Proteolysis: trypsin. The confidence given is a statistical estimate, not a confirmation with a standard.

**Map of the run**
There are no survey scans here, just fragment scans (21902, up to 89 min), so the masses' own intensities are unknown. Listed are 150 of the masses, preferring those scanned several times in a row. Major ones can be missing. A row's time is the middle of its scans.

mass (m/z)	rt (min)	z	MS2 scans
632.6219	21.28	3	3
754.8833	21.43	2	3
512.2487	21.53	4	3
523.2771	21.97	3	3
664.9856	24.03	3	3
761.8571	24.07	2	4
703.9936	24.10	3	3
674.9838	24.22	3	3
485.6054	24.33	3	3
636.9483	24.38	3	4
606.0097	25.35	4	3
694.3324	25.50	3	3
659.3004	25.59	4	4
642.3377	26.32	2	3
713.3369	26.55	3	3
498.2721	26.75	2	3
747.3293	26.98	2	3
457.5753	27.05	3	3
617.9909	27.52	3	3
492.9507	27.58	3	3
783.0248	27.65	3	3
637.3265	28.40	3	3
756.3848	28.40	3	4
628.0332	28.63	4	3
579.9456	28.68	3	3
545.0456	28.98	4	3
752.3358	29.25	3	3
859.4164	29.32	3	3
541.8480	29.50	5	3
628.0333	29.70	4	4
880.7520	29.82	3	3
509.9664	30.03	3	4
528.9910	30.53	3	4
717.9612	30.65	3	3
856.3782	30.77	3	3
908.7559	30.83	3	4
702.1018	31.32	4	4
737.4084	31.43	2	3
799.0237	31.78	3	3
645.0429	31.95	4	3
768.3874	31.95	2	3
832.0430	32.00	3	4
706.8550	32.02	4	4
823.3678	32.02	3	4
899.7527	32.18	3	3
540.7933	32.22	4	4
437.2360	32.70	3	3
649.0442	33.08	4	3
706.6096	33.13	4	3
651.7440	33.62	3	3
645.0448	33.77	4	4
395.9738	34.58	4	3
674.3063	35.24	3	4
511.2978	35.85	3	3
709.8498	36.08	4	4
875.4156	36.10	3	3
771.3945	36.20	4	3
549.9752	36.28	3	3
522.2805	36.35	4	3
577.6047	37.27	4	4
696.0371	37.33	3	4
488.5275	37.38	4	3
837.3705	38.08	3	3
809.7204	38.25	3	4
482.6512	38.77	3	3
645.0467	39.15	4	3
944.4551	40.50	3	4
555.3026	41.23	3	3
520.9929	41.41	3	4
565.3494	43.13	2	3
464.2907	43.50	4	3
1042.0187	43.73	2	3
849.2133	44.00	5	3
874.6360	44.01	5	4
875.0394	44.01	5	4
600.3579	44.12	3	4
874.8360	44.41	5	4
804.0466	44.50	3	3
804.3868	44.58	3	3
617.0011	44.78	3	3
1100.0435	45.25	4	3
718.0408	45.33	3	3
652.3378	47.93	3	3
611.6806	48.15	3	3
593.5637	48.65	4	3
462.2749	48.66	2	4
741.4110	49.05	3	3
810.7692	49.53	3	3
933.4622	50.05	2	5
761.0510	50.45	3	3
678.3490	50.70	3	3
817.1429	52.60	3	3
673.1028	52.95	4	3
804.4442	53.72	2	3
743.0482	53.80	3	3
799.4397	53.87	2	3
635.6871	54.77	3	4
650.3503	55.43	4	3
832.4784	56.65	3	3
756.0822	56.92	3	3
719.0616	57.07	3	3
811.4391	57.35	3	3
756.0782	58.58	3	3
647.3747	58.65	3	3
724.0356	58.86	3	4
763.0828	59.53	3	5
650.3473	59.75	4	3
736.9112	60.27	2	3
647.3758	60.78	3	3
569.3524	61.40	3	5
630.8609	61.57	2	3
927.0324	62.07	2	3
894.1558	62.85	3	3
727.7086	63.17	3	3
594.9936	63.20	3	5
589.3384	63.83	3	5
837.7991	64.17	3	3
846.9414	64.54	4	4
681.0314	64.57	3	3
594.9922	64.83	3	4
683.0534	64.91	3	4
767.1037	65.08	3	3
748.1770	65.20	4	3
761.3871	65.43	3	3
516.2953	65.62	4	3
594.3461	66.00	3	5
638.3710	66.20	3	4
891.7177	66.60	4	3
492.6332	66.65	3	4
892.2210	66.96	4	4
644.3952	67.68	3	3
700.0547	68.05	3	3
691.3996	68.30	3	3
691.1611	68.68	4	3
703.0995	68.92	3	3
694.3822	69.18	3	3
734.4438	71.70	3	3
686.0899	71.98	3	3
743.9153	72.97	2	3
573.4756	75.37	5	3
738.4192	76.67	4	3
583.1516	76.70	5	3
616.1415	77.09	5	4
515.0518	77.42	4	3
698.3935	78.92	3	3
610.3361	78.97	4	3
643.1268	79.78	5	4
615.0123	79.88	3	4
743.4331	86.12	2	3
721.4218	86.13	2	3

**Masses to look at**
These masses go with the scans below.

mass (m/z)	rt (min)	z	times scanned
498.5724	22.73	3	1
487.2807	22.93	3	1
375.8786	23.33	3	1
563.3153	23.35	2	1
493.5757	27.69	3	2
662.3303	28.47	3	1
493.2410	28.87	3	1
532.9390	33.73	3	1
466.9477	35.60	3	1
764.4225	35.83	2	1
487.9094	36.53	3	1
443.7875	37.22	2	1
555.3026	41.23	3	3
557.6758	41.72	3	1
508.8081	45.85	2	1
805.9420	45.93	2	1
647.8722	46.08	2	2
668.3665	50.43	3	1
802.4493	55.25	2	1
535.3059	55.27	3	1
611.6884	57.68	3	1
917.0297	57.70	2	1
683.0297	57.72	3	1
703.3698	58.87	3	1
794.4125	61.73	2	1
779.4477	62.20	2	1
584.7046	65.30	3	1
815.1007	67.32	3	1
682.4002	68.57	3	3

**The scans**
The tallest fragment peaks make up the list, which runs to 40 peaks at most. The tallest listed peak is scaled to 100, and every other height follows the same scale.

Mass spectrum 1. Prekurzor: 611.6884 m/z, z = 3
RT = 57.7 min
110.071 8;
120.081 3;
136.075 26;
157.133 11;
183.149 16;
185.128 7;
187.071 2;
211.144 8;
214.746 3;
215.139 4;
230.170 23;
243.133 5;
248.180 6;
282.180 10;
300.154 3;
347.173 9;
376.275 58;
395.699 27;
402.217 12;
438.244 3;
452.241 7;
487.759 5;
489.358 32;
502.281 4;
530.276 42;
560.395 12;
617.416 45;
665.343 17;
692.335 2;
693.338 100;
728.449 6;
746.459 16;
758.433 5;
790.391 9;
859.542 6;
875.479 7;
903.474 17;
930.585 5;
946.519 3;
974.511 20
Peaks accounted for: 376.275 [y1 +K(tmt)], 489.358 [y2 +L], 560.395 [y3 +A], 617.416 [y4 +G], 746.459 [y5 +E], 859.542 [y6 +L], 930.585 [y7 +A], 402.217 [b2 +(tmt)-GD], 530.276 [b3 +Q], 693.338 [b4 +Y], 790.391 [b5 +P], 903.474 [b6 +I], 974.511 [b7 +A], 728.449 [y5-H2O], 502.281 [a3], 665.343 [a4], 875.479 [a6], 946.519 [a7], 157.133 [int. IA-CO], 183.149 [int. PI-CO], 185.128 [int. IA], 187.071 [int. EG], 211.144 [int. PI], 215.139 [int. LE-CO], 243.133 [int. LE], 282.180 [int. PIA], 300.154 [int. LEG], 136.075 [immonium Y], 230.170 [whole tag]
Best hit: (tmt)-GDQYPIALEGALK(tmt) (confidence 0.99)

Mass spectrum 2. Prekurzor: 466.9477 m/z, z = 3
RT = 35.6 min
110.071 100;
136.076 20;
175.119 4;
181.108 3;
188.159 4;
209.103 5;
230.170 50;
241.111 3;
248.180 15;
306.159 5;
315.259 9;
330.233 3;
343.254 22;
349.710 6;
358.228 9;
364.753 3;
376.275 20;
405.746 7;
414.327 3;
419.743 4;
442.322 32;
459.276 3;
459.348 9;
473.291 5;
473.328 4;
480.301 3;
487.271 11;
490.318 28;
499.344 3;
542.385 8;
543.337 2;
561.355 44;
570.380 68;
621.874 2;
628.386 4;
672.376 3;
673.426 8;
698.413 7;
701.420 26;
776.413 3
Peaks accounted for: 376.275 [y1 +K(tmt)], 490.318 [y2 +N], 561.355 [y3 +A], 698.413 [y4 +H], 349.710 [y4++], 343.254 [b1 +(tmt)-I], 442.322 [b2 +V], 570.380 [b3 +Q], 701.420 [b4 +M], 419.743 [b5++ +H], 473.291 [y2-NH3], 315.259 [a1], 414.327 [a2], 542.385 [a3], 673.426 [a4], 181.108 [int. HA-CO], 209.103 [int. HA], 110.071 [immonium H], 230.170 [whole tag]
Best hit: (tmt)-IVQMHANK(tmt) (confidence 0.99)

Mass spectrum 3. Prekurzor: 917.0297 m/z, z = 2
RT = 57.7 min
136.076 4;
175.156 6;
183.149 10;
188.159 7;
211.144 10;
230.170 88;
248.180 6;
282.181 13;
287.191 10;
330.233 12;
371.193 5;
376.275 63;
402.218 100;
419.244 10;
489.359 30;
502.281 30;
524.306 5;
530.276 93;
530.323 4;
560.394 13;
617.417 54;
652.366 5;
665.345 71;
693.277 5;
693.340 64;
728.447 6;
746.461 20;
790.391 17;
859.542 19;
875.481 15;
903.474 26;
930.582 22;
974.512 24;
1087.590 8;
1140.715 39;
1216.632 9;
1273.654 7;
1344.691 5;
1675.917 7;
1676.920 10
The same neutral mass as scan 1, at another charge and at about the same time. Shared peaks include that scan's b7, y1, y2, y3, y4, y5, y6 and y7.
Peaks accounted for: 376.275 [y1 +K(tmt)], 489.359 [y2 +L], 560.394 [y3 +A], 617.417 [y4 +G], 746.461 [y5 +E], 859.542 [y6 +L], 930.582 [y7 +A], 1140.715 [y9 +PI], 287.191 [b1 +(tmt)-G], 402.218 [b2 +D], 530.276 [b3 +Q], 693.340 [b4 +Y], 790.391 [b5 +P], 903.474 [b6 +I], 974.512 [b7 +A], 1087.590 [b8 +L], 1216.632 [b9 +E], 1273.654 [b10 +G], 1344.691 [b11 +A], 728.447 [y5-H2O], 502.281 [a3], 665.345 [a4], 875.481 [a6], 183.149 [int. PI-CO], 211.144 [int. PI], 282.181 [int. PIA], 371.193 [int. ALEG], 524.306 [int. PIALE], 136.076 [immonium Y], 230.170 [whole tag]
Best hit: (tmt)-GDQYPIALEGALK(tmt) (confidence 0.99)

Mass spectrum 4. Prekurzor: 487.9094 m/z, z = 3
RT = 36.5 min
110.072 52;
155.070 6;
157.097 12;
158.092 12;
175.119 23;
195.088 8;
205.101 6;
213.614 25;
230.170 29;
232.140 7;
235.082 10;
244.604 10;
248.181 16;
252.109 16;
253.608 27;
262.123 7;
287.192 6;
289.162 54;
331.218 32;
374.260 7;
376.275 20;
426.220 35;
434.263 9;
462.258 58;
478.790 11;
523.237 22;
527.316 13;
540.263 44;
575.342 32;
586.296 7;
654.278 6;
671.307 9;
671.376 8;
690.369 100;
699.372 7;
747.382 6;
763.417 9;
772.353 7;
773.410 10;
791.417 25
Peaks accounted for: 175.119 [y1 +R], 232.140 [y2 +G], 289.162 [y3 +G], 426.220 [y4 +H], 213.614 [y4++], 540.263 [y5 +N], 671.307 [y6 +M], 772.353 [y7 +T], 331.218 [b1 +(tmt)-T], 462.258 [b2 +M], 575.342 [b3 +L], 690.369 [b4 +D], 791.417 [b5 +T], 158.092 [y1-NH3], 205.101 [y4-NH3++], 523.237 [y5-NH3], 262.123 [y5-NH3++], 654.278 [y6-NH3], 773.410 [b5-H2O], 434.263 [a2], 763.417 [a5], 195.088 [int. HG], 252.109 [int. NH], 110.072 [immonium H], 230.170 [whole tag]
Best hit: (tmt)-TMLDTMNHGGR (confidence 0.99)

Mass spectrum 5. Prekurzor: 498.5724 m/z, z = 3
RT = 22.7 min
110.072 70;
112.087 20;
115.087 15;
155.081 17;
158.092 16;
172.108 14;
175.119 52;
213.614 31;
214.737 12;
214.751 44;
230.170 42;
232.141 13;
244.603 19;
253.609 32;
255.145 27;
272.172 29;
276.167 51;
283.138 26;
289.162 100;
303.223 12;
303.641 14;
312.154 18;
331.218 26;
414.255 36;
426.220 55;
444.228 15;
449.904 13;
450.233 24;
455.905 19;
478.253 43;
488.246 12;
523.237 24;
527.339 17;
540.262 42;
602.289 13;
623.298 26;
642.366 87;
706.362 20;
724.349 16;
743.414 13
Compared with scan 4, this peptide measures about 31.99 Da heavier. Shared peaks include scan 4's b1, y1, y2, y3, y4, y4++ and y5.
Peaks accounted for: 175.119 [y1 +R], 232.141 [y2 +G], 289.162 [y3 +G], 426.220 [y4 +H], 213.614 [y4++], 540.262 [y5 +N], 331.218 [b1 +(tmt)-T], 478.253 [b2 +M(ox)], 706.362 [b4 +LD], 158.092 [y1-NH3], 523.237 [y5-NH3], 623.298 [y6-CH4SO], 724.349 [y7-CH4SO], 414.255 [b2-CH4SO], 527.339 [b3-CH4SO], 642.366 [b4-CH4SO], 743.414 [b5-CH4SO], 303.223 [a1], 110.072 [immonium H], 112.087 [immonium R-NH3], 230.170 [whole tag]
Best hit: (tmt)-TM(ox)LDTM(ox)NHGGR (confidence 0.99)

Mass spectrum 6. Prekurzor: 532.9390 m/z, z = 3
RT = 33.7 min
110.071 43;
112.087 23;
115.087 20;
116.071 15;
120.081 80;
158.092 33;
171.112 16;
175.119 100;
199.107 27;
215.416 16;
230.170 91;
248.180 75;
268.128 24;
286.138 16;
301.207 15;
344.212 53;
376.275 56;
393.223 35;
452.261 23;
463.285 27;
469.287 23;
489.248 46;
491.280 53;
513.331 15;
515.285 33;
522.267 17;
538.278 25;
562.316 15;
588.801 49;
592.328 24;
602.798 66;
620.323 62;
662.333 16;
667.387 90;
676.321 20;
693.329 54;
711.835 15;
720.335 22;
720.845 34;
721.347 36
Peaks accounted for: 175.119 [y1 +R], 393.223 [y3 +FA], 522.267 [y4 +E], 693.329 [y6 +GN], 489.248 [y8++ +QR], 344.212 [b1 +(tmt)-N], 491.280 [b2 +F], 620.323 [b3 +E], 538.278 [b7++], 602.798 [b8++ +E], 158.092 [y1-NH3], 463.285 [a2], 592.328 [a3], 112.087 [immonium R-NH3], 120.081 [immonium F], 230.170 [whole tag]
Best hit: (tmt)-NFEQRGNEFAR (confidence 0.99)

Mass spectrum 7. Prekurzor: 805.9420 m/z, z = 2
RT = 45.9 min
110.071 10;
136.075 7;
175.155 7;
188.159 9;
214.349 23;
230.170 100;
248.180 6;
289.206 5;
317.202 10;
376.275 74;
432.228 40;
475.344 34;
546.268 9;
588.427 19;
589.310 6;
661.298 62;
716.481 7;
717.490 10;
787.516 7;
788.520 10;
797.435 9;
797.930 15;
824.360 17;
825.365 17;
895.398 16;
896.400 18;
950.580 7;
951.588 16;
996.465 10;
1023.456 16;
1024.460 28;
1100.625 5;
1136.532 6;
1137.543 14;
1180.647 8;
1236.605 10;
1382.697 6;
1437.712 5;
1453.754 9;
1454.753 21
Peaks accounted for: 376.275 [y1 +K(tmt)], 475.344 [y2 +V], 588.427 [y3 +L], 716.481 [y4 +Q], 787.516 [y5 +A], 950.580 [y6 +Y], 317.202 [b1 +(tmt)-S], 432.228 [b2 +D], 546.268 [b3 +N], 661.298 [b4 +D], 824.360 [b5 +Y], 895.398 [b6 +A], 1023.456 [b7 +Q], 1136.532 [b8 +L], 289.206 [a1], 797.435 [p-NH3++], 136.075 [immonium Y], 230.170 [whole tag], 797.930 [p-NH3++ iso1], 825.365 [b5 iso1], 896.400 [b6 iso1]
Best hit: (tmt)-SDNDYAQLVK(tmt) (confidence 0.99)

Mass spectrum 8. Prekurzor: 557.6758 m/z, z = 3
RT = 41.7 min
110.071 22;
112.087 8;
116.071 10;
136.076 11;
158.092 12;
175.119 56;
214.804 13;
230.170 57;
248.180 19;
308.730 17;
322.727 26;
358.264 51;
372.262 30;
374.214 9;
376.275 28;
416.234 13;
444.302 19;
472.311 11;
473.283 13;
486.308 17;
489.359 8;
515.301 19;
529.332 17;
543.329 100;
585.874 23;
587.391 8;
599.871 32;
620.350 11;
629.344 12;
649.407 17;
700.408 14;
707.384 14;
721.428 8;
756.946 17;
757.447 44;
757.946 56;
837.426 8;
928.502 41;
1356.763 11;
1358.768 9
Peaks accounted for: 175.119 [y1 +R], 374.214 [y3 +AQ], 473.283 [y4 +V], 700.408 [y6 +NI], 928.502 [y8 +PM], 322.727 [b2++ +(tmt)-GK(tmt)], 372.262 [b3++ +V], 486.308 [b5++ +PM], 543.329 [b6++ +N], 599.871 [b7++ +I], 649.407 [b8++ +V], 158.092 [y1-NH3], 112.087 [immonium R-NH3], 230.170 [whole tag]
Best hit: (tmt)-GK(tmt)VPMNIVAQR (confidence 0.99)

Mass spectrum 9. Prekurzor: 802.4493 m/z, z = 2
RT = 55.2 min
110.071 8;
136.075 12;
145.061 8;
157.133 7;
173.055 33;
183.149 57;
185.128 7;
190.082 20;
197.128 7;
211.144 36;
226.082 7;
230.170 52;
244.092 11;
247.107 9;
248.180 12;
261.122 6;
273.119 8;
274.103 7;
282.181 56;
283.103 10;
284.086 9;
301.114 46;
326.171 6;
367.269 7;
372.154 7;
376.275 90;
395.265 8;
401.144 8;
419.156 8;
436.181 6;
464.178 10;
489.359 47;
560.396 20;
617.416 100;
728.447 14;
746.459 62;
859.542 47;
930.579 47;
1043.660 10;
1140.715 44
Relative to scan 1, this peptide measures about 229.16 Da lighter. Recurring here: that scan's y1, y2, y3, y4, y5, y6 and y7. Moved by the same mass: that scan's b2 to 173.055, b3 to 301.114, b4 to 464.178.
Peaks accounted for: 376.275 [y1 +K(tmt)], 489.359 [y2 +L], 560.396 [y3 +A], 617.416 [y4 +G], 746.459 [y5 +E], 859.542 [y6 +L], 930.579 [y7 +A], 1043.660 [y8 +I], 1140.715 [y9 +P], 173.055 [b2 +GD], 301.114 [b3 +Q], 464.178 [b4 +Y], 728.447 [y5-H2O], 283.103 [b3-H2O], 284.086 [b3-NH3], 145.061 [a2], 273.119 [a3], 436.181 [a4], 157.133 [int. IA-CO], 183.149 [int. PI-CO], 185.128 [int. IA], 211.144 [int. PI], 244.092 [int. DQ], 261.122 [int. YP], 282.181 [int. PIA], 395.265 [int. PIAL], 136.075 [immonium Y], 230.170 [whole tag]
Best hit: GDQYPIALEGALK(tmt) (confidence 0.99)

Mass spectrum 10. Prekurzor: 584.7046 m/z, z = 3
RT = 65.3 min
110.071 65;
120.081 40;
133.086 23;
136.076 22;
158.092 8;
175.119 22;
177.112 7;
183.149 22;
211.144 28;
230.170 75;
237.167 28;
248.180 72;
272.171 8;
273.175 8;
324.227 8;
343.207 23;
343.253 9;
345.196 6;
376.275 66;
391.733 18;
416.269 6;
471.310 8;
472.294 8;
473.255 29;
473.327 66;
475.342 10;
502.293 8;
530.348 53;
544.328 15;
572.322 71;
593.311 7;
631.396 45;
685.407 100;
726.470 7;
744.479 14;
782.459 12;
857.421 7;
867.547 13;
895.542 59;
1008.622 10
Peaks accounted for: 376.275 [y1 +K(tmt)], 473.327 [y2 +P], 237.167 [y2++], 530.348 [y3 +G], 631.396 [y4 +T], 744.479 [y5 +L], 345.196 [b1 +(tmt)-D], 473.255 [b2 +Q], 572.322 [b3 +V], 685.407 [b4 +L], 782.459 [b5 +P], 895.542 [b6 +L], 1008.622 [b7 +I], 726.470 [y5-H2O], 544.328 [a3], 867.547 [a6], 183.149 [int. LP-CO], 211.144 [int. LP], 324.227 [int. LPL], 230.170 [whole tag]
Best hit: (tmt)-DQVLPLILTGPK(tmt) (confidence 0.99)

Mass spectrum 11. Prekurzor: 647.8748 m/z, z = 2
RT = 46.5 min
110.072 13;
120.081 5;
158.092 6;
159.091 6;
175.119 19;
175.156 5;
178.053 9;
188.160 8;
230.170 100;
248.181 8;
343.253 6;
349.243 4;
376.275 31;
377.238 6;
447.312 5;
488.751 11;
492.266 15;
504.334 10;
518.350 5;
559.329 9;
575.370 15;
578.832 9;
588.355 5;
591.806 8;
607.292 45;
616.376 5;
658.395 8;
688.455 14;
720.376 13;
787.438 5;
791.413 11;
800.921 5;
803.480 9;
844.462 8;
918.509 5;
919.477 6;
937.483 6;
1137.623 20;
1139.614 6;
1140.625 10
Peaks accounted for: 376.275 [y1 +K(tmt)], 504.334 [y2 +Q], 575.370 [y3 +A], 688.455 [y4 +I], 803.480 [y5 +D], 918.509 [y6 +D], 377.238 [b1 +(tmt)-F], 492.266 [b2 +D], 607.292 [b3 +D], 720.376 [b4 +I], 791.413 [b5 +A], 919.477 [b6 +Q], 349.243 [a1], 120.081 [immonium F], 230.170 [whole tag]
Best hit: (tmt)-FDDIAQK(tmt) (confidence 0.99)

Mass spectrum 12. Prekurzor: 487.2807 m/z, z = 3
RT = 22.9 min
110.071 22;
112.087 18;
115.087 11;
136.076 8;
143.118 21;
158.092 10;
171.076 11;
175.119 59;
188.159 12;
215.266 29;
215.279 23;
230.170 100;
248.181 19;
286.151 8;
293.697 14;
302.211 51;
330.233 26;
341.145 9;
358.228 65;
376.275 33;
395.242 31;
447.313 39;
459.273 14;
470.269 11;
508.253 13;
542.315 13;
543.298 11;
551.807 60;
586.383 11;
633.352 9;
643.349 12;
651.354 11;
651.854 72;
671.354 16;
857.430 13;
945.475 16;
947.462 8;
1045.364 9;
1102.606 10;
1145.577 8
Peaks accounted for: 376.275 [y1 +K(tmt)], 447.313 [y2 +A], 302.211 [y3++ +R], 395.242 [y5++ +AD], 1102.606 [y8 +PSE], 551.807 [y8++], 358.228 [b1 +(tmt)-Q], 542.315 [b3 +PS], 671.354 [b4 +E], 586.383 [y3-NH3], 293.697 [y3-NH3++], 543.298 [y8-NH3++], 330.233 [a1], 112.087 [immonium R-NH3], 230.170 [whole tag]
Best hit: (tmt)-QPSEADRAK(tmt) (confidence 0.99)

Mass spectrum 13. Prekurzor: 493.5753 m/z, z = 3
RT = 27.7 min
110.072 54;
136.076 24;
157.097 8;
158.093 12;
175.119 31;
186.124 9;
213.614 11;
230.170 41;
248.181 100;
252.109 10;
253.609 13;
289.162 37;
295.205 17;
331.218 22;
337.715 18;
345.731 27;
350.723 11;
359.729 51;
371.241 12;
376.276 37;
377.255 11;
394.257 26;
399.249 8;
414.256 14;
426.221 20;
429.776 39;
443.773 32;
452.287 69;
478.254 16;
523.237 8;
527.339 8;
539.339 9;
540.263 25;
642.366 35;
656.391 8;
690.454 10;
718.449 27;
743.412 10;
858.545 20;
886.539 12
Peaks accounted for: 175.119 [y1 +R], 289.162 [y3 +GG], 426.221 [y4 +H], 213.614 [y4++], 540.263 [y5 +N], 331.218 [b1 +(tmt)-T], 478.254 [b2 +M(ox)], 158.093 [y1-NH3], 523.237 [y5-NH3], 414.256 [b2-CH4SO], 527.339 [b3-CH4SO], 642.366 [b4-CH4SO], 743.412 [b5-CH4SO], 252.109 [int. HGG], 110.072 [immonium H], 230.170 [whole tag]
Best hit: (tmt)-TM(ox)LDTMNHGGR via the M+1 peak (confidence 0.95)

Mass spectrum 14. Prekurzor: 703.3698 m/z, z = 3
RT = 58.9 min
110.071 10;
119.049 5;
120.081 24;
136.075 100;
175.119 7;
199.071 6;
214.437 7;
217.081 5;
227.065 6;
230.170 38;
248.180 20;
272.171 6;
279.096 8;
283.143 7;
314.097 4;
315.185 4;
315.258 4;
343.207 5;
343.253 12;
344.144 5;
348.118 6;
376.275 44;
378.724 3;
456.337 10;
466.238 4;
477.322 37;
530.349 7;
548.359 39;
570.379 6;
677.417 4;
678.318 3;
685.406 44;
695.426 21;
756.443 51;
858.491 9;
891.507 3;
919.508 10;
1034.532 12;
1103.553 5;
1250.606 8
Peaks accounted for: 376.275 [y1 +K(tmt)], 477.322 [y2 +T], 548.359 [y3 +A], 695.426 [y4 +F], 858.491 [y5 +Y], 343.253 [b1 +(tmt)-L], 456.337 [b2 +I], 570.379 [b3 +N], 685.406 [b4 +D], 756.443 [b5 +A], 919.508 [b6 +Y], 1034.532 [b7 +D], 1250.606 [b9 +SE], 530.349 [y3-H2O], 677.417 [y4-H2O], 1103.553 [b8-H2O], 315.258 [a1], 891.507 [a6], 199.071 [int. SE-H2O], 217.081 [int. SE], 279.096 [int. YD], 120.081 [immonium F], 136.075 [immonium Y], 230.170 [whole tag]
Best hit: (tmt)-LINDAYDSEYFATK(tmt) (confidence 0.99)

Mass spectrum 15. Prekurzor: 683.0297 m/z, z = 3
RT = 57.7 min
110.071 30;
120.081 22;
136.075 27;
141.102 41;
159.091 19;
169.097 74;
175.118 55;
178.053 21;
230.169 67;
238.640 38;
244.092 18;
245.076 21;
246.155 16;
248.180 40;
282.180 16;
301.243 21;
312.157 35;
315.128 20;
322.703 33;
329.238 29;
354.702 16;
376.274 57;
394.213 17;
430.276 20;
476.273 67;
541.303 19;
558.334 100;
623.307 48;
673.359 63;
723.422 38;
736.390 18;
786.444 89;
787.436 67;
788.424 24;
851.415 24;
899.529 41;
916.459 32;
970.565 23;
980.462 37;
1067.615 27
Peaks accounted for: 175.118 [y1 +R], 246.155 [y2 +A], 430.276 [y4 +AI], 558.334 [y5 +Q], 673.359 [y6 +D], 786.444 [y7 +L], 899.529 [y8 +I], 970.565 [y9 +A], 1067.615 [y10 +P], 329.238 [b1 +(tmt)-V], 476.273 [b2 +M(ox)], 623.307 [b3 +M(ox)], 736.390 [b4 +I], 851.415 [b5 +D], 980.462 [b6 +E], 541.303 [y5-NH3], 916.459 [b6-CH4SO], 301.243 [a1], 141.102 [int. PA-CO], 169.097 [int. PA], 244.092 [int. DQ], 245.076 [int. DE], 282.180 [int. PAI], 315.128 [int. DQA], 230.169 [whole tag]
Best hit: (tmt)-VM(ox)M(ox)IDEPAILDQAIAR (confidence 0.99)

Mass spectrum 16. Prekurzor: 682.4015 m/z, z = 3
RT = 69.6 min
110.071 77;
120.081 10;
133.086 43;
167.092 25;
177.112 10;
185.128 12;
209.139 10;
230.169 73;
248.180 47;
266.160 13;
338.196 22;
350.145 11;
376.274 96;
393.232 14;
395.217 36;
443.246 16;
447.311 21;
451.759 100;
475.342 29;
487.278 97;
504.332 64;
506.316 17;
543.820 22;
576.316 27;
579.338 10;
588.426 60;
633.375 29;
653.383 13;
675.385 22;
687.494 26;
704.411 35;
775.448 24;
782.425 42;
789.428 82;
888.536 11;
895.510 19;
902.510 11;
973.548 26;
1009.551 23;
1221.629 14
Peaks accounted for: 376.274 [y1 +K(tmt)], 447.311 [y2 +A], 504.332 [y3 +G], 633.375 [y4 +E], 704.411 [y5 +A], 775.448 [y6 +A], 888.536 [y7 +L], 576.316 [b4], 675.385 [b5 +V], 789.428 [b6 +N], 902.510 [b7 +L], 973.548 [b8 +A], 185.128 [int. LA], 230.169 [whole tag]
Best hit: (tmt)-SSTAVNLALALAAEGAK(tmt) (confidence 0.90)

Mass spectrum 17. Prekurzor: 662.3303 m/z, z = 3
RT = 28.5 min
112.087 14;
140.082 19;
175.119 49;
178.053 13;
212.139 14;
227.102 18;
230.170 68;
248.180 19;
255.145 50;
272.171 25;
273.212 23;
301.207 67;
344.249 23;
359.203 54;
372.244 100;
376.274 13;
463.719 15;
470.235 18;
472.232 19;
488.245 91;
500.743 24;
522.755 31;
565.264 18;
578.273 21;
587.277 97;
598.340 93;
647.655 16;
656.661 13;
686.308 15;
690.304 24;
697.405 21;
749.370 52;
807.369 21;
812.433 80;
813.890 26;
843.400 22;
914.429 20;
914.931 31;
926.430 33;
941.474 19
Peaks accounted for: 175.119 [y1 +R], 272.171 [y2 +P], 359.203 [y3 +S], 488.245 [y4 +E], 690.304 [y6 +SD], 472.232 [y8++ +PR], 522.755 [y9++ +T], 587.277 [y10++ +E], 807.369 [y14++], 301.207 [b1 +(tmt)-A], 372.244 [b2 +A], 598.340 [b4 +PE], 697.405 [b5 +V], 812.433 [b6 +D], 941.474 [b7 +E], 749.370 [b12++], 813.890 [b13++ +E], 255.145 [y2-NH3], 470.235 [y4-H2O], 926.430 [y8-NH3], 463.719 [y8-NH3++], 578.273 [y10-H2O++], 273.212 [a1], 344.249 [a2], 227.102 [int. PE], 112.087 [immonium R-NH3], 230.170 [whole tag]
Best hit: (tmt)-AAPEVDETPRSDESPR (confidence 0.99)

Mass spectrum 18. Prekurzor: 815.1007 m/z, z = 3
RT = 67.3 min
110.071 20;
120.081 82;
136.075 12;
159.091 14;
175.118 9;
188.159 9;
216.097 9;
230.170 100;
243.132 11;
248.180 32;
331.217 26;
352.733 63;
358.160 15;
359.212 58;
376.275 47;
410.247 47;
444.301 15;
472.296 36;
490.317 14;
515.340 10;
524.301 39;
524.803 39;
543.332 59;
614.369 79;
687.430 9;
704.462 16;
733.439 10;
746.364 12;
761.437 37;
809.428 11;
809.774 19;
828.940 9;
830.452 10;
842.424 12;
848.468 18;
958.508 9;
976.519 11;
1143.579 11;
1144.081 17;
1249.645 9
Peaks accounted for: 376.275 [y1 +K(tmt)], 704.462 [y4 +ATR], 352.733 [y4++], 410.247 [y5++ +D], 524.301 [y7++ +LD], 1249.645 [y9 +SD], 359.212 [b1 +(tmt)-E], 472.296 [b2 +L], 543.332 [b3 +A], 614.369 [b4 +A], 761.437 [b5 +F], 848.468 [b6 +S], 976.519 [b7 +Q], 687.430 [y4-NH3], 830.452 [b6-H2O], 958.508 [b7-H2O], 331.217 [a1], 444.301 [a2], 515.340 [a3], 733.439 [a5], 809.428 [p-NH3+++], 216.097 [int. SQ], 120.081 [immonium F], 230.170 [whole tag], 524.803 [y7++ iso1]
Best hit: (tmt)-ELAAFSQFASDLDDATRK(tmt) (confidence 0.99)

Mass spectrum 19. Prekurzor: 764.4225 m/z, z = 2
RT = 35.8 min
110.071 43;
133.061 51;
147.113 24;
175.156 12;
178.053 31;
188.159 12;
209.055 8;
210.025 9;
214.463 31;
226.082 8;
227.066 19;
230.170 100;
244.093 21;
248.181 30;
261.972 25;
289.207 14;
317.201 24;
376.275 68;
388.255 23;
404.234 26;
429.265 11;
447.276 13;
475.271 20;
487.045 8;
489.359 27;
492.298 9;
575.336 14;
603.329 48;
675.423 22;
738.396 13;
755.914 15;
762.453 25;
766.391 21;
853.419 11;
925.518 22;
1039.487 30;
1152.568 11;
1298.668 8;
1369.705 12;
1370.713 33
Peaks accounted for: 376.275 [y1 +K(tmt)], 489.359 [y2 +I], 675.423 [y4 +GE], 762.453 [y5 +S], 925.518 [y6 +Y], 317.201 [b1 +(tmt)-S], 404.234 [b2 +S], 475.271 [b3 +A], 603.329 [b4 +Q], 766.391 [b5 +Y], 853.419 [b6 +S], 1039.487 [b8 +GE], 1152.568 [b9 +I], 289.207 [a1], 447.276 [a3], 575.336 [a4], 738.396 [a5], 755.914 [p-NH3++], 230.170 [whole tag]
Best hit: (tmt)-SSAQYSGEIK(tmt) (confidence 0.99)

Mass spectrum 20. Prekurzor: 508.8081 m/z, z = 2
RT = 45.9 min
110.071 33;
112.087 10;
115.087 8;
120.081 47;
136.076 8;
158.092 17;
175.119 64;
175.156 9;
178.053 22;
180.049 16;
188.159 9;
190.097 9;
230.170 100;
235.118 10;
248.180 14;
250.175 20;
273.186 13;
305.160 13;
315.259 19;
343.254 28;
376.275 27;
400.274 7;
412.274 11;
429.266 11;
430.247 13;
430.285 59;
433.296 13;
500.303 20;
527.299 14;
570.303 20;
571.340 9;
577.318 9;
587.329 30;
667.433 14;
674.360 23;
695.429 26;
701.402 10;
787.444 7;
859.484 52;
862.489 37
Peaks accounted for: 175.119 [y1 +R], 587.329 [y5], 674.360 [y6 +S], 343.254 [b1 +(tmt)-L], 430.285 [b2 +S], 695.429 [b5 +PPA], 158.092 [y1-NH3], 305.160 [y2-NH3], 570.303 [y5-NH3], 412.274 [b2-H2O], 315.259 [a1], 667.433 [a5], 112.087 [immonium R-NH3], 120.081 [immonium F], 230.170 [whole tag]
Best hit: (tmt)-LSPPAFR (confidence 0.90)

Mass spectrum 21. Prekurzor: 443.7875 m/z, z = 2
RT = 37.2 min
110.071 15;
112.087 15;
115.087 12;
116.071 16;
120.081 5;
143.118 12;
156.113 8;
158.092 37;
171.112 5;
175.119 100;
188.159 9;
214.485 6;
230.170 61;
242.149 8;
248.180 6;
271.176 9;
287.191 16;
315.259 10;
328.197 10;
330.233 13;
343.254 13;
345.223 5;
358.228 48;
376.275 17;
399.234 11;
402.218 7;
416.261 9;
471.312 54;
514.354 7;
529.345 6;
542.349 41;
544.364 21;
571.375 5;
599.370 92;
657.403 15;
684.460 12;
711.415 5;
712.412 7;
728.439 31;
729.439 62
Peaks accounted for: 175.119 [y1 +R], 345.223 [y3 +GL], 416.261 [y4 +A], 529.345 [y5 +I], 287.191 [b1 +(tmt)-G], 358.228 [b2 +A], 471.312 [b3 +I], 542.349 [b4 +A], 599.370 [b5 +G], 158.092 [y1-NH3], 271.176 [y2-NH3], 328.197 [y3-NH3], 399.234 [y4-NH3], 330.233 [a2], 514.354 [a4], 571.375 [a5], 143.118 [int. GL-CO], 171.112 [int. GL], 242.149 [int. IAG], 112.087 [immonium R-NH3], 230.170 [whole tag]
Best hit: (tmt)-GAIAGLR (confidence 0.98)

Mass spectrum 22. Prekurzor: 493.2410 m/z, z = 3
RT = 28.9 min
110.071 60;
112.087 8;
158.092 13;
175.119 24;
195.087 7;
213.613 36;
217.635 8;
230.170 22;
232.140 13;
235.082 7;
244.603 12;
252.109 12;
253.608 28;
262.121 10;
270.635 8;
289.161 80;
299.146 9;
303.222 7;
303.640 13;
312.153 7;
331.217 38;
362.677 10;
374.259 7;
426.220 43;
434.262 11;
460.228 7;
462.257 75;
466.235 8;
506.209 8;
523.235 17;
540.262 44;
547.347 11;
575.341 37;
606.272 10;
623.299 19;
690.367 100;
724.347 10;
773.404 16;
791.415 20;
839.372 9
Compared with scan 5, this peptide measures about 15.99 Da lighter. Shared peaks include scan 5's b1, y1, y2, y3, y4, y4++ and y5. Shifted by that mass: that scan's b2 to 462.257, b4 to 690.367.
Peaks accounted for: 175.119 [y1 +R], 232.140 [y2 +G], 289.161 [y3 +G], 426.220 [y4 +H], 213.613 [y4++], 540.262 [y5 +N], 270.635 [y5++], 331.217 [b1 +(tmt)-T], 462.257 [b2 +M], 575.341 [b3 +L], 690.367 [b4 +D], 791.415 [b5 +T], 158.092 [y1-NH3], 523.235 [y5-NH3], 262.121 [y5-NH3++], 623.299 [y6-CH4SO], 724.347 [y7-CH4SO], 839.372 [y8-CH4SO], 773.404 [b5-H2O], 303.222 [a1], 434.262 [a2], 547.347 [a3], 195.087 [int. HG], 252.109 [int. NH], 110.071 [immonium H], 112.087 [immonium R-NH3], 230.170 [whole tag]
Best hit: (tmt)-TMLDTM(ox)NHGGR (confidence 0.99)

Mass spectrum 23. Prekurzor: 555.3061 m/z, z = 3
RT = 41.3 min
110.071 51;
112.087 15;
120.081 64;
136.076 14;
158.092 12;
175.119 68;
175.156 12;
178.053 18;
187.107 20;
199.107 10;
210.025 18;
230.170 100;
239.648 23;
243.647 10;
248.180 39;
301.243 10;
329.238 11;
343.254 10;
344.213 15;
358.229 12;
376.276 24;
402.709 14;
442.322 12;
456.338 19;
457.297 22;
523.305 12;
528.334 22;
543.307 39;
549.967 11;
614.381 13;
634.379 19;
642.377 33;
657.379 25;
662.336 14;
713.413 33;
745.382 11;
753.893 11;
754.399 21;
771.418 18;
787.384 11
Peaks accounted for: 175.119 [y1 +R], 344.213 [b1 +(tmt)-N], 457.297 [b2 +L], 528.334 [b3 +A], 657.379 [b4 +E], 771.418 [b5 +N], 158.092 [y1-NH3], 662.336 [y5-NH3], 754.399 [b5-NH3], 112.087 [immonium R-NH3], 136.076 [immonium Y], 230.170 [whole tag]
Best hit: (tmt)-NLAENTLNAYRR (confidence 0.99)

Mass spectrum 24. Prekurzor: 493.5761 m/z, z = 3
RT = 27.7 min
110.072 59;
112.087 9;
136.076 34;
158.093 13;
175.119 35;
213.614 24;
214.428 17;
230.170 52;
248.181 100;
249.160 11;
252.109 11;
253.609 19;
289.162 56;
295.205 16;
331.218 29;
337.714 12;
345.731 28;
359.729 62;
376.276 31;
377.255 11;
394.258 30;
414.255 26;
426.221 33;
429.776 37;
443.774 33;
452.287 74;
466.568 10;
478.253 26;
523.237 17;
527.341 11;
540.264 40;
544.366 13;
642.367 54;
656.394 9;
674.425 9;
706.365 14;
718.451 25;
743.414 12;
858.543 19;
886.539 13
Peaks accounted for: 175.119 [y1 +R], 289.162 [y3 +GG], 426.221 [y4 +H], 213.614 [y4++], 540.264 [y5 +N], 331.218 [b1 +(tmt)-T], 478.253 [b2 +M(ox)], 706.365 [b4 +LD], 158.093 [y1-NH3], 523.237 [y5-NH3], 414.255 [b2-CH4SO], 527.341 [b3-CH4SO], 642.367 [b4-CH4SO], 743.414 [b5-CH4SO], 252.109 [int. HGG], 110.072 [immonium H], 112.087 [immonium R-NH3], 230.170 [whole tag]
Best hit: (tmt)-TM(ox)LDTMNHGGR via the M+1 peak (confidence 0.99)

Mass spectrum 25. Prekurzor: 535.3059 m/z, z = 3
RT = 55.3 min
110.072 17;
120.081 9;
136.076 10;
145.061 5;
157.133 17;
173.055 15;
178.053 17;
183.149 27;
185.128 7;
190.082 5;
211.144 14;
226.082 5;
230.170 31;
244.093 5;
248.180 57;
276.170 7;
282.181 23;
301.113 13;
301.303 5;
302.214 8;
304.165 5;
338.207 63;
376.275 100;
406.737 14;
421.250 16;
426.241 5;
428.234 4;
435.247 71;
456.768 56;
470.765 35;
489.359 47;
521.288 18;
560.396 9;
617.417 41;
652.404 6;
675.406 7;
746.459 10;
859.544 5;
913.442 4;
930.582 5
Same neutral mass as scan 9, in a different charge state and at about the same time. The peaks in common include that scan's b3, y1, y2, y3, y4, y5, y6 and y7.
Peaks accounted for: 376.275 [y1 +K(tmt)], 489.359 [y2 +L], 560.396 [y3 +A], 617.417 [y4 +G], 746.459 [y5 +E], 859.544 [y6 +L], 930.582 [y7 +A], 173.055 [b2 +GD], 301.113 [b3 +Q], 145.061 [a2], 282.181 [int. PIA], 136.076 [immonium Y], 230.170 [whole tag]
Best hit: GDQYPIALEGALK(tmt) (confidence 0.90)

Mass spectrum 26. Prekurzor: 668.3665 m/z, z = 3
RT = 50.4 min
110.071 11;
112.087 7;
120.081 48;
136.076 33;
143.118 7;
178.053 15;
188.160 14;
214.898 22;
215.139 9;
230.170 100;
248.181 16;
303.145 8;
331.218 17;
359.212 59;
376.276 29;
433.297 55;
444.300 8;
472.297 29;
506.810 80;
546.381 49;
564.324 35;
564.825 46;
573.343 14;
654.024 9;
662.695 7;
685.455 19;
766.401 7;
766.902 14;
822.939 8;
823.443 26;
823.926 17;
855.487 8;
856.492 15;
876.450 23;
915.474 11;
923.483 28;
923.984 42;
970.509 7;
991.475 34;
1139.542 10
Peaks accounted for: 376.276 [y1 +K(tmt)], 433.297 [y2 +G], 546.381 [y3 +L], 506.810 [y6++ +FYR], 564.324 [y7++ +D], 766.401 [y11++], 822.939 [y12++ +I], 359.212 [b1 +(tmt)-E], 472.297 [b2 +I], 573.343 [b3 +T], 876.450 [b6 +STD], 991.475 [b7 +D], 685.455 [y4-NH3], 331.218 [a1], 444.300 [a2], 662.695 [p-NH3+++], 215.139 [int. IT], 112.087 [immonium R-NH3], 120.081 [immonium F], 136.076 [immonium Y], 230.170 [whole tag], 564.825 [y7++ iso1], 766.902 [y11++ iso1]
Best hit: (tmt)-EITSTDDFYRLGK(tmt) (confidence 0.99)

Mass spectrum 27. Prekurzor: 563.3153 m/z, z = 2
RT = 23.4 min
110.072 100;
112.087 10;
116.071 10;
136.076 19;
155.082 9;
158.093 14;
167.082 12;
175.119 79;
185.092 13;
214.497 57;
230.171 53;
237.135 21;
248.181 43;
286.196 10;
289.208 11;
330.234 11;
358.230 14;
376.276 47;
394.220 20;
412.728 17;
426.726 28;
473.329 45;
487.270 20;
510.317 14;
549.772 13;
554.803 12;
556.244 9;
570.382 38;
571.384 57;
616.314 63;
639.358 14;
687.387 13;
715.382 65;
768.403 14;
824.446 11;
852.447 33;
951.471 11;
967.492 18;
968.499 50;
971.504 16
Peaks accounted for: 175.119 [y1 +R], 510.317 [y4 +VHV], 639.358 [y5 +E], 768.403 [y6 +E], 358.230 [b1 +(tmt)-Q], 487.270 [b2 +E], 616.314 [b3 +E], 715.382 [b4 +V], 852.447 [b5 +H], 426.726 [b5++], 158.093 [y1-NH3], 394.220 [y3-NH3], 330.234 [a1], 687.387 [a4], 824.446 [a5], 554.803 [p-NH3++], 237.135 [int. VH], 110.072 [immonium H], 112.087 [immonium R-NH3], 230.171 [whole tag]
Best hit: (tmt)-QEEVHVR (confidence 0.99)

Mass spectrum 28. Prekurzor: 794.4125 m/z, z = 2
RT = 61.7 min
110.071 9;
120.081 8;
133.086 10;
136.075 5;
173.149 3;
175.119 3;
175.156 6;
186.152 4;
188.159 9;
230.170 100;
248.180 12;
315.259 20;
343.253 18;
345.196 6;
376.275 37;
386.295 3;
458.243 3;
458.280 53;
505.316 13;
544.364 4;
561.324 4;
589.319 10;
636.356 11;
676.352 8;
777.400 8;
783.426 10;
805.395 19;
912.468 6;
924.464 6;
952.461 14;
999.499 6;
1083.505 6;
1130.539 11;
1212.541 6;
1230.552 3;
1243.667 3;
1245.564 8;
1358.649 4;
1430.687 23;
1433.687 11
Peaks accounted for: 376.275 [y1 +K(tmt)], 505.316 [y2 +E], 636.356 [y3 +M], 783.426 [y4 +F], 912.468 [y5 +E], 999.499 [y6 +S], 1130.539 [y7 +M], 1245.564 [y8 +D], 343.253 [b1 +(tmt)-I], 458.280 [b2 +D], 589.319 [b3 +M], 676.352 [b4 +S], 805.395 [b5 +E], 952.461 [b6 +F], 1083.505 [b7 +M], 1212.541 [b8 +E], 315.259 [a1], 561.324 [a3], 777.400 [a5], 924.464 [a6], 120.081 [immonium F], 230.170 [whole tag]
Best hit: (tmt)-IDMSEFMEK(tmt) (confidence 0.99)

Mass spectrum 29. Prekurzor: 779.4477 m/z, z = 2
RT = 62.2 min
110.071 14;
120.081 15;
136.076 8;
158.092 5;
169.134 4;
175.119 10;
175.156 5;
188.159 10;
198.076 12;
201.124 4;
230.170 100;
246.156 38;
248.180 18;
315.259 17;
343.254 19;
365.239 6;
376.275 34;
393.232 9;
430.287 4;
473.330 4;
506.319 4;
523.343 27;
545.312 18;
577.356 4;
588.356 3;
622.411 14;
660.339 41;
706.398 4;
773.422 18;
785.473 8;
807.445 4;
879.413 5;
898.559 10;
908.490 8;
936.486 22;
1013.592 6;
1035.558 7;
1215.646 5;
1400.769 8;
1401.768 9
Peaks accounted for: 376.275 [y1 +K(tmt)], 523.343 [y2 +F], 622.411 [y3 +V], 785.473 [y4 +Y], 898.559 [y5 +L], 1013.592 [y6 +D], 1215.646 [y8 +SD], 343.254 [b1 +(tmt)-I], 430.287 [b2 +S], 545.312 [b3 +D], 660.339 [b4 +D], 773.422 [b5 +L], 936.486 [b6 +Y], 1035.558 [b7 +V], 506.319 [y2-NH3], 315.259 [a1], 908.490 [a6], 120.081 [immonium F], 136.076 [immonium Y], 230.170 [whole tag]
Best hit: (tmt)-ISDDLYVFK(tmt) (confidence 0.99)

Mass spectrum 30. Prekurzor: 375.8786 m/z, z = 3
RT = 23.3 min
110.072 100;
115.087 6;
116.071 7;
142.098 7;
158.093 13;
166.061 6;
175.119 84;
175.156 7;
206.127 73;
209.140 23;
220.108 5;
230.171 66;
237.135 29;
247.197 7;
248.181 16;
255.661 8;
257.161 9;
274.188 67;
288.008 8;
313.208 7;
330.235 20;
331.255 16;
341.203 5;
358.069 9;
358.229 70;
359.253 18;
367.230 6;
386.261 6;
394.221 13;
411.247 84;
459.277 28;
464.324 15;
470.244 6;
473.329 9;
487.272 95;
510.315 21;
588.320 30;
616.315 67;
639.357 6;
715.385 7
Same neutral mass as scan 27, in a different charge state and at about the same time. The peaks in common include that scan's b1, b2, b3, b4, y1, y4 and y5.
Peaks accounted for: 175.119 [y1 +R], 274.188 [y2 +V], 411.247 [y3 +H], 206.127 [y3++], 510.315 [y4 +V], 255.661 [y4++], 639.357 [y5 +E], 358.229 [b1 +(tmt)-Q], 487.272 [b2 +E], 616.315 [b3 +E], 715.385 [b4 +V], 158.093 [y1-NH3], 257.161 [y2-NH3], 394.221 [y3-NH3], 470.244 [b2-NH3], 330.235 [a1], 459.277 [a2], 588.320 [a3], 209.140 [int. VH-CO], 237.135 [int. VH], 110.072 [immonium H], 230.171 [whole tag]
Best hit: (tmt)-QEEVHVR (confidence 0.99)

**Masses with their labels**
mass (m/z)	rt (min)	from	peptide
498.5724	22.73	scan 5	(tmt)-TM(ox)LDTM(ox)NHGGR
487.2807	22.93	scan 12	(tmt)-QPSEADRAK(tmt)
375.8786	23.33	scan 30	(tmt)-QEEVHVR
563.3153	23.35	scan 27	(tmt)-QEEVHVR
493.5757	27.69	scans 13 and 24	(tmt)-TM(ox)LDTMNHGGR via the M+1 peak
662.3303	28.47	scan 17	(tmt)-AAPEVDETPRSDESPR
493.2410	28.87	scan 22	(tmt)-TMLDTM(ox)NHGGR
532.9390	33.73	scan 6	(tmt)-NFEQRGNEFAR
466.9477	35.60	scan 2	(tmt)-IVQMHANK(tmt)
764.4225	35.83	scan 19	(tmt)-SSAQYSGEIK(tmt)
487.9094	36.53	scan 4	(tmt)-TMLDTMNHGGR
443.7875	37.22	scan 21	(tmt)-GAIAGLR
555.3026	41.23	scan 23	(tmt)-NLAENTLNAYRR
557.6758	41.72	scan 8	(tmt)-GK(tmt)VPMNIVAQR
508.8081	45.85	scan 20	(tmt)-LSPPAFR
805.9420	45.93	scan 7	(tmt)-SDNDYAQLVK(tmt)
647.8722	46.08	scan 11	(tmt)-FDDIAQK(tmt)
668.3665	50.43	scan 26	(tmt)-EITSTDDFYRLGK(tmt)
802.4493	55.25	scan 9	GDQYPIALEGALK(tmt)
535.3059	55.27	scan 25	GDQYPIALEGALK(tmt)
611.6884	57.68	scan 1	(tmt)-GDQYPIALEGALK(tmt)
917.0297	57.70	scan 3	(tmt)-GDQYPIALEGALK(tmt)
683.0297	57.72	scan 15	(tmt)-VM(ox)M(ox)IDEPAILDQAIAR
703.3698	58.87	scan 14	(tmt)-LINDAYDSEYFATK(tmt)
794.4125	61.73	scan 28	(tmt)-IDMSEFMEK(tmt)
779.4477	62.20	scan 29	(tmt)-ISDDLYVFK(tmt)
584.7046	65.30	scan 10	(tmt)-DQVLPLILTGPK(tmt)
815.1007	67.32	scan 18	(tmt)-ELAAFSQFASDLDDATRK(tmt)
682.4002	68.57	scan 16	(tmt)-SSTAVNLALALAAEGAK(tmt)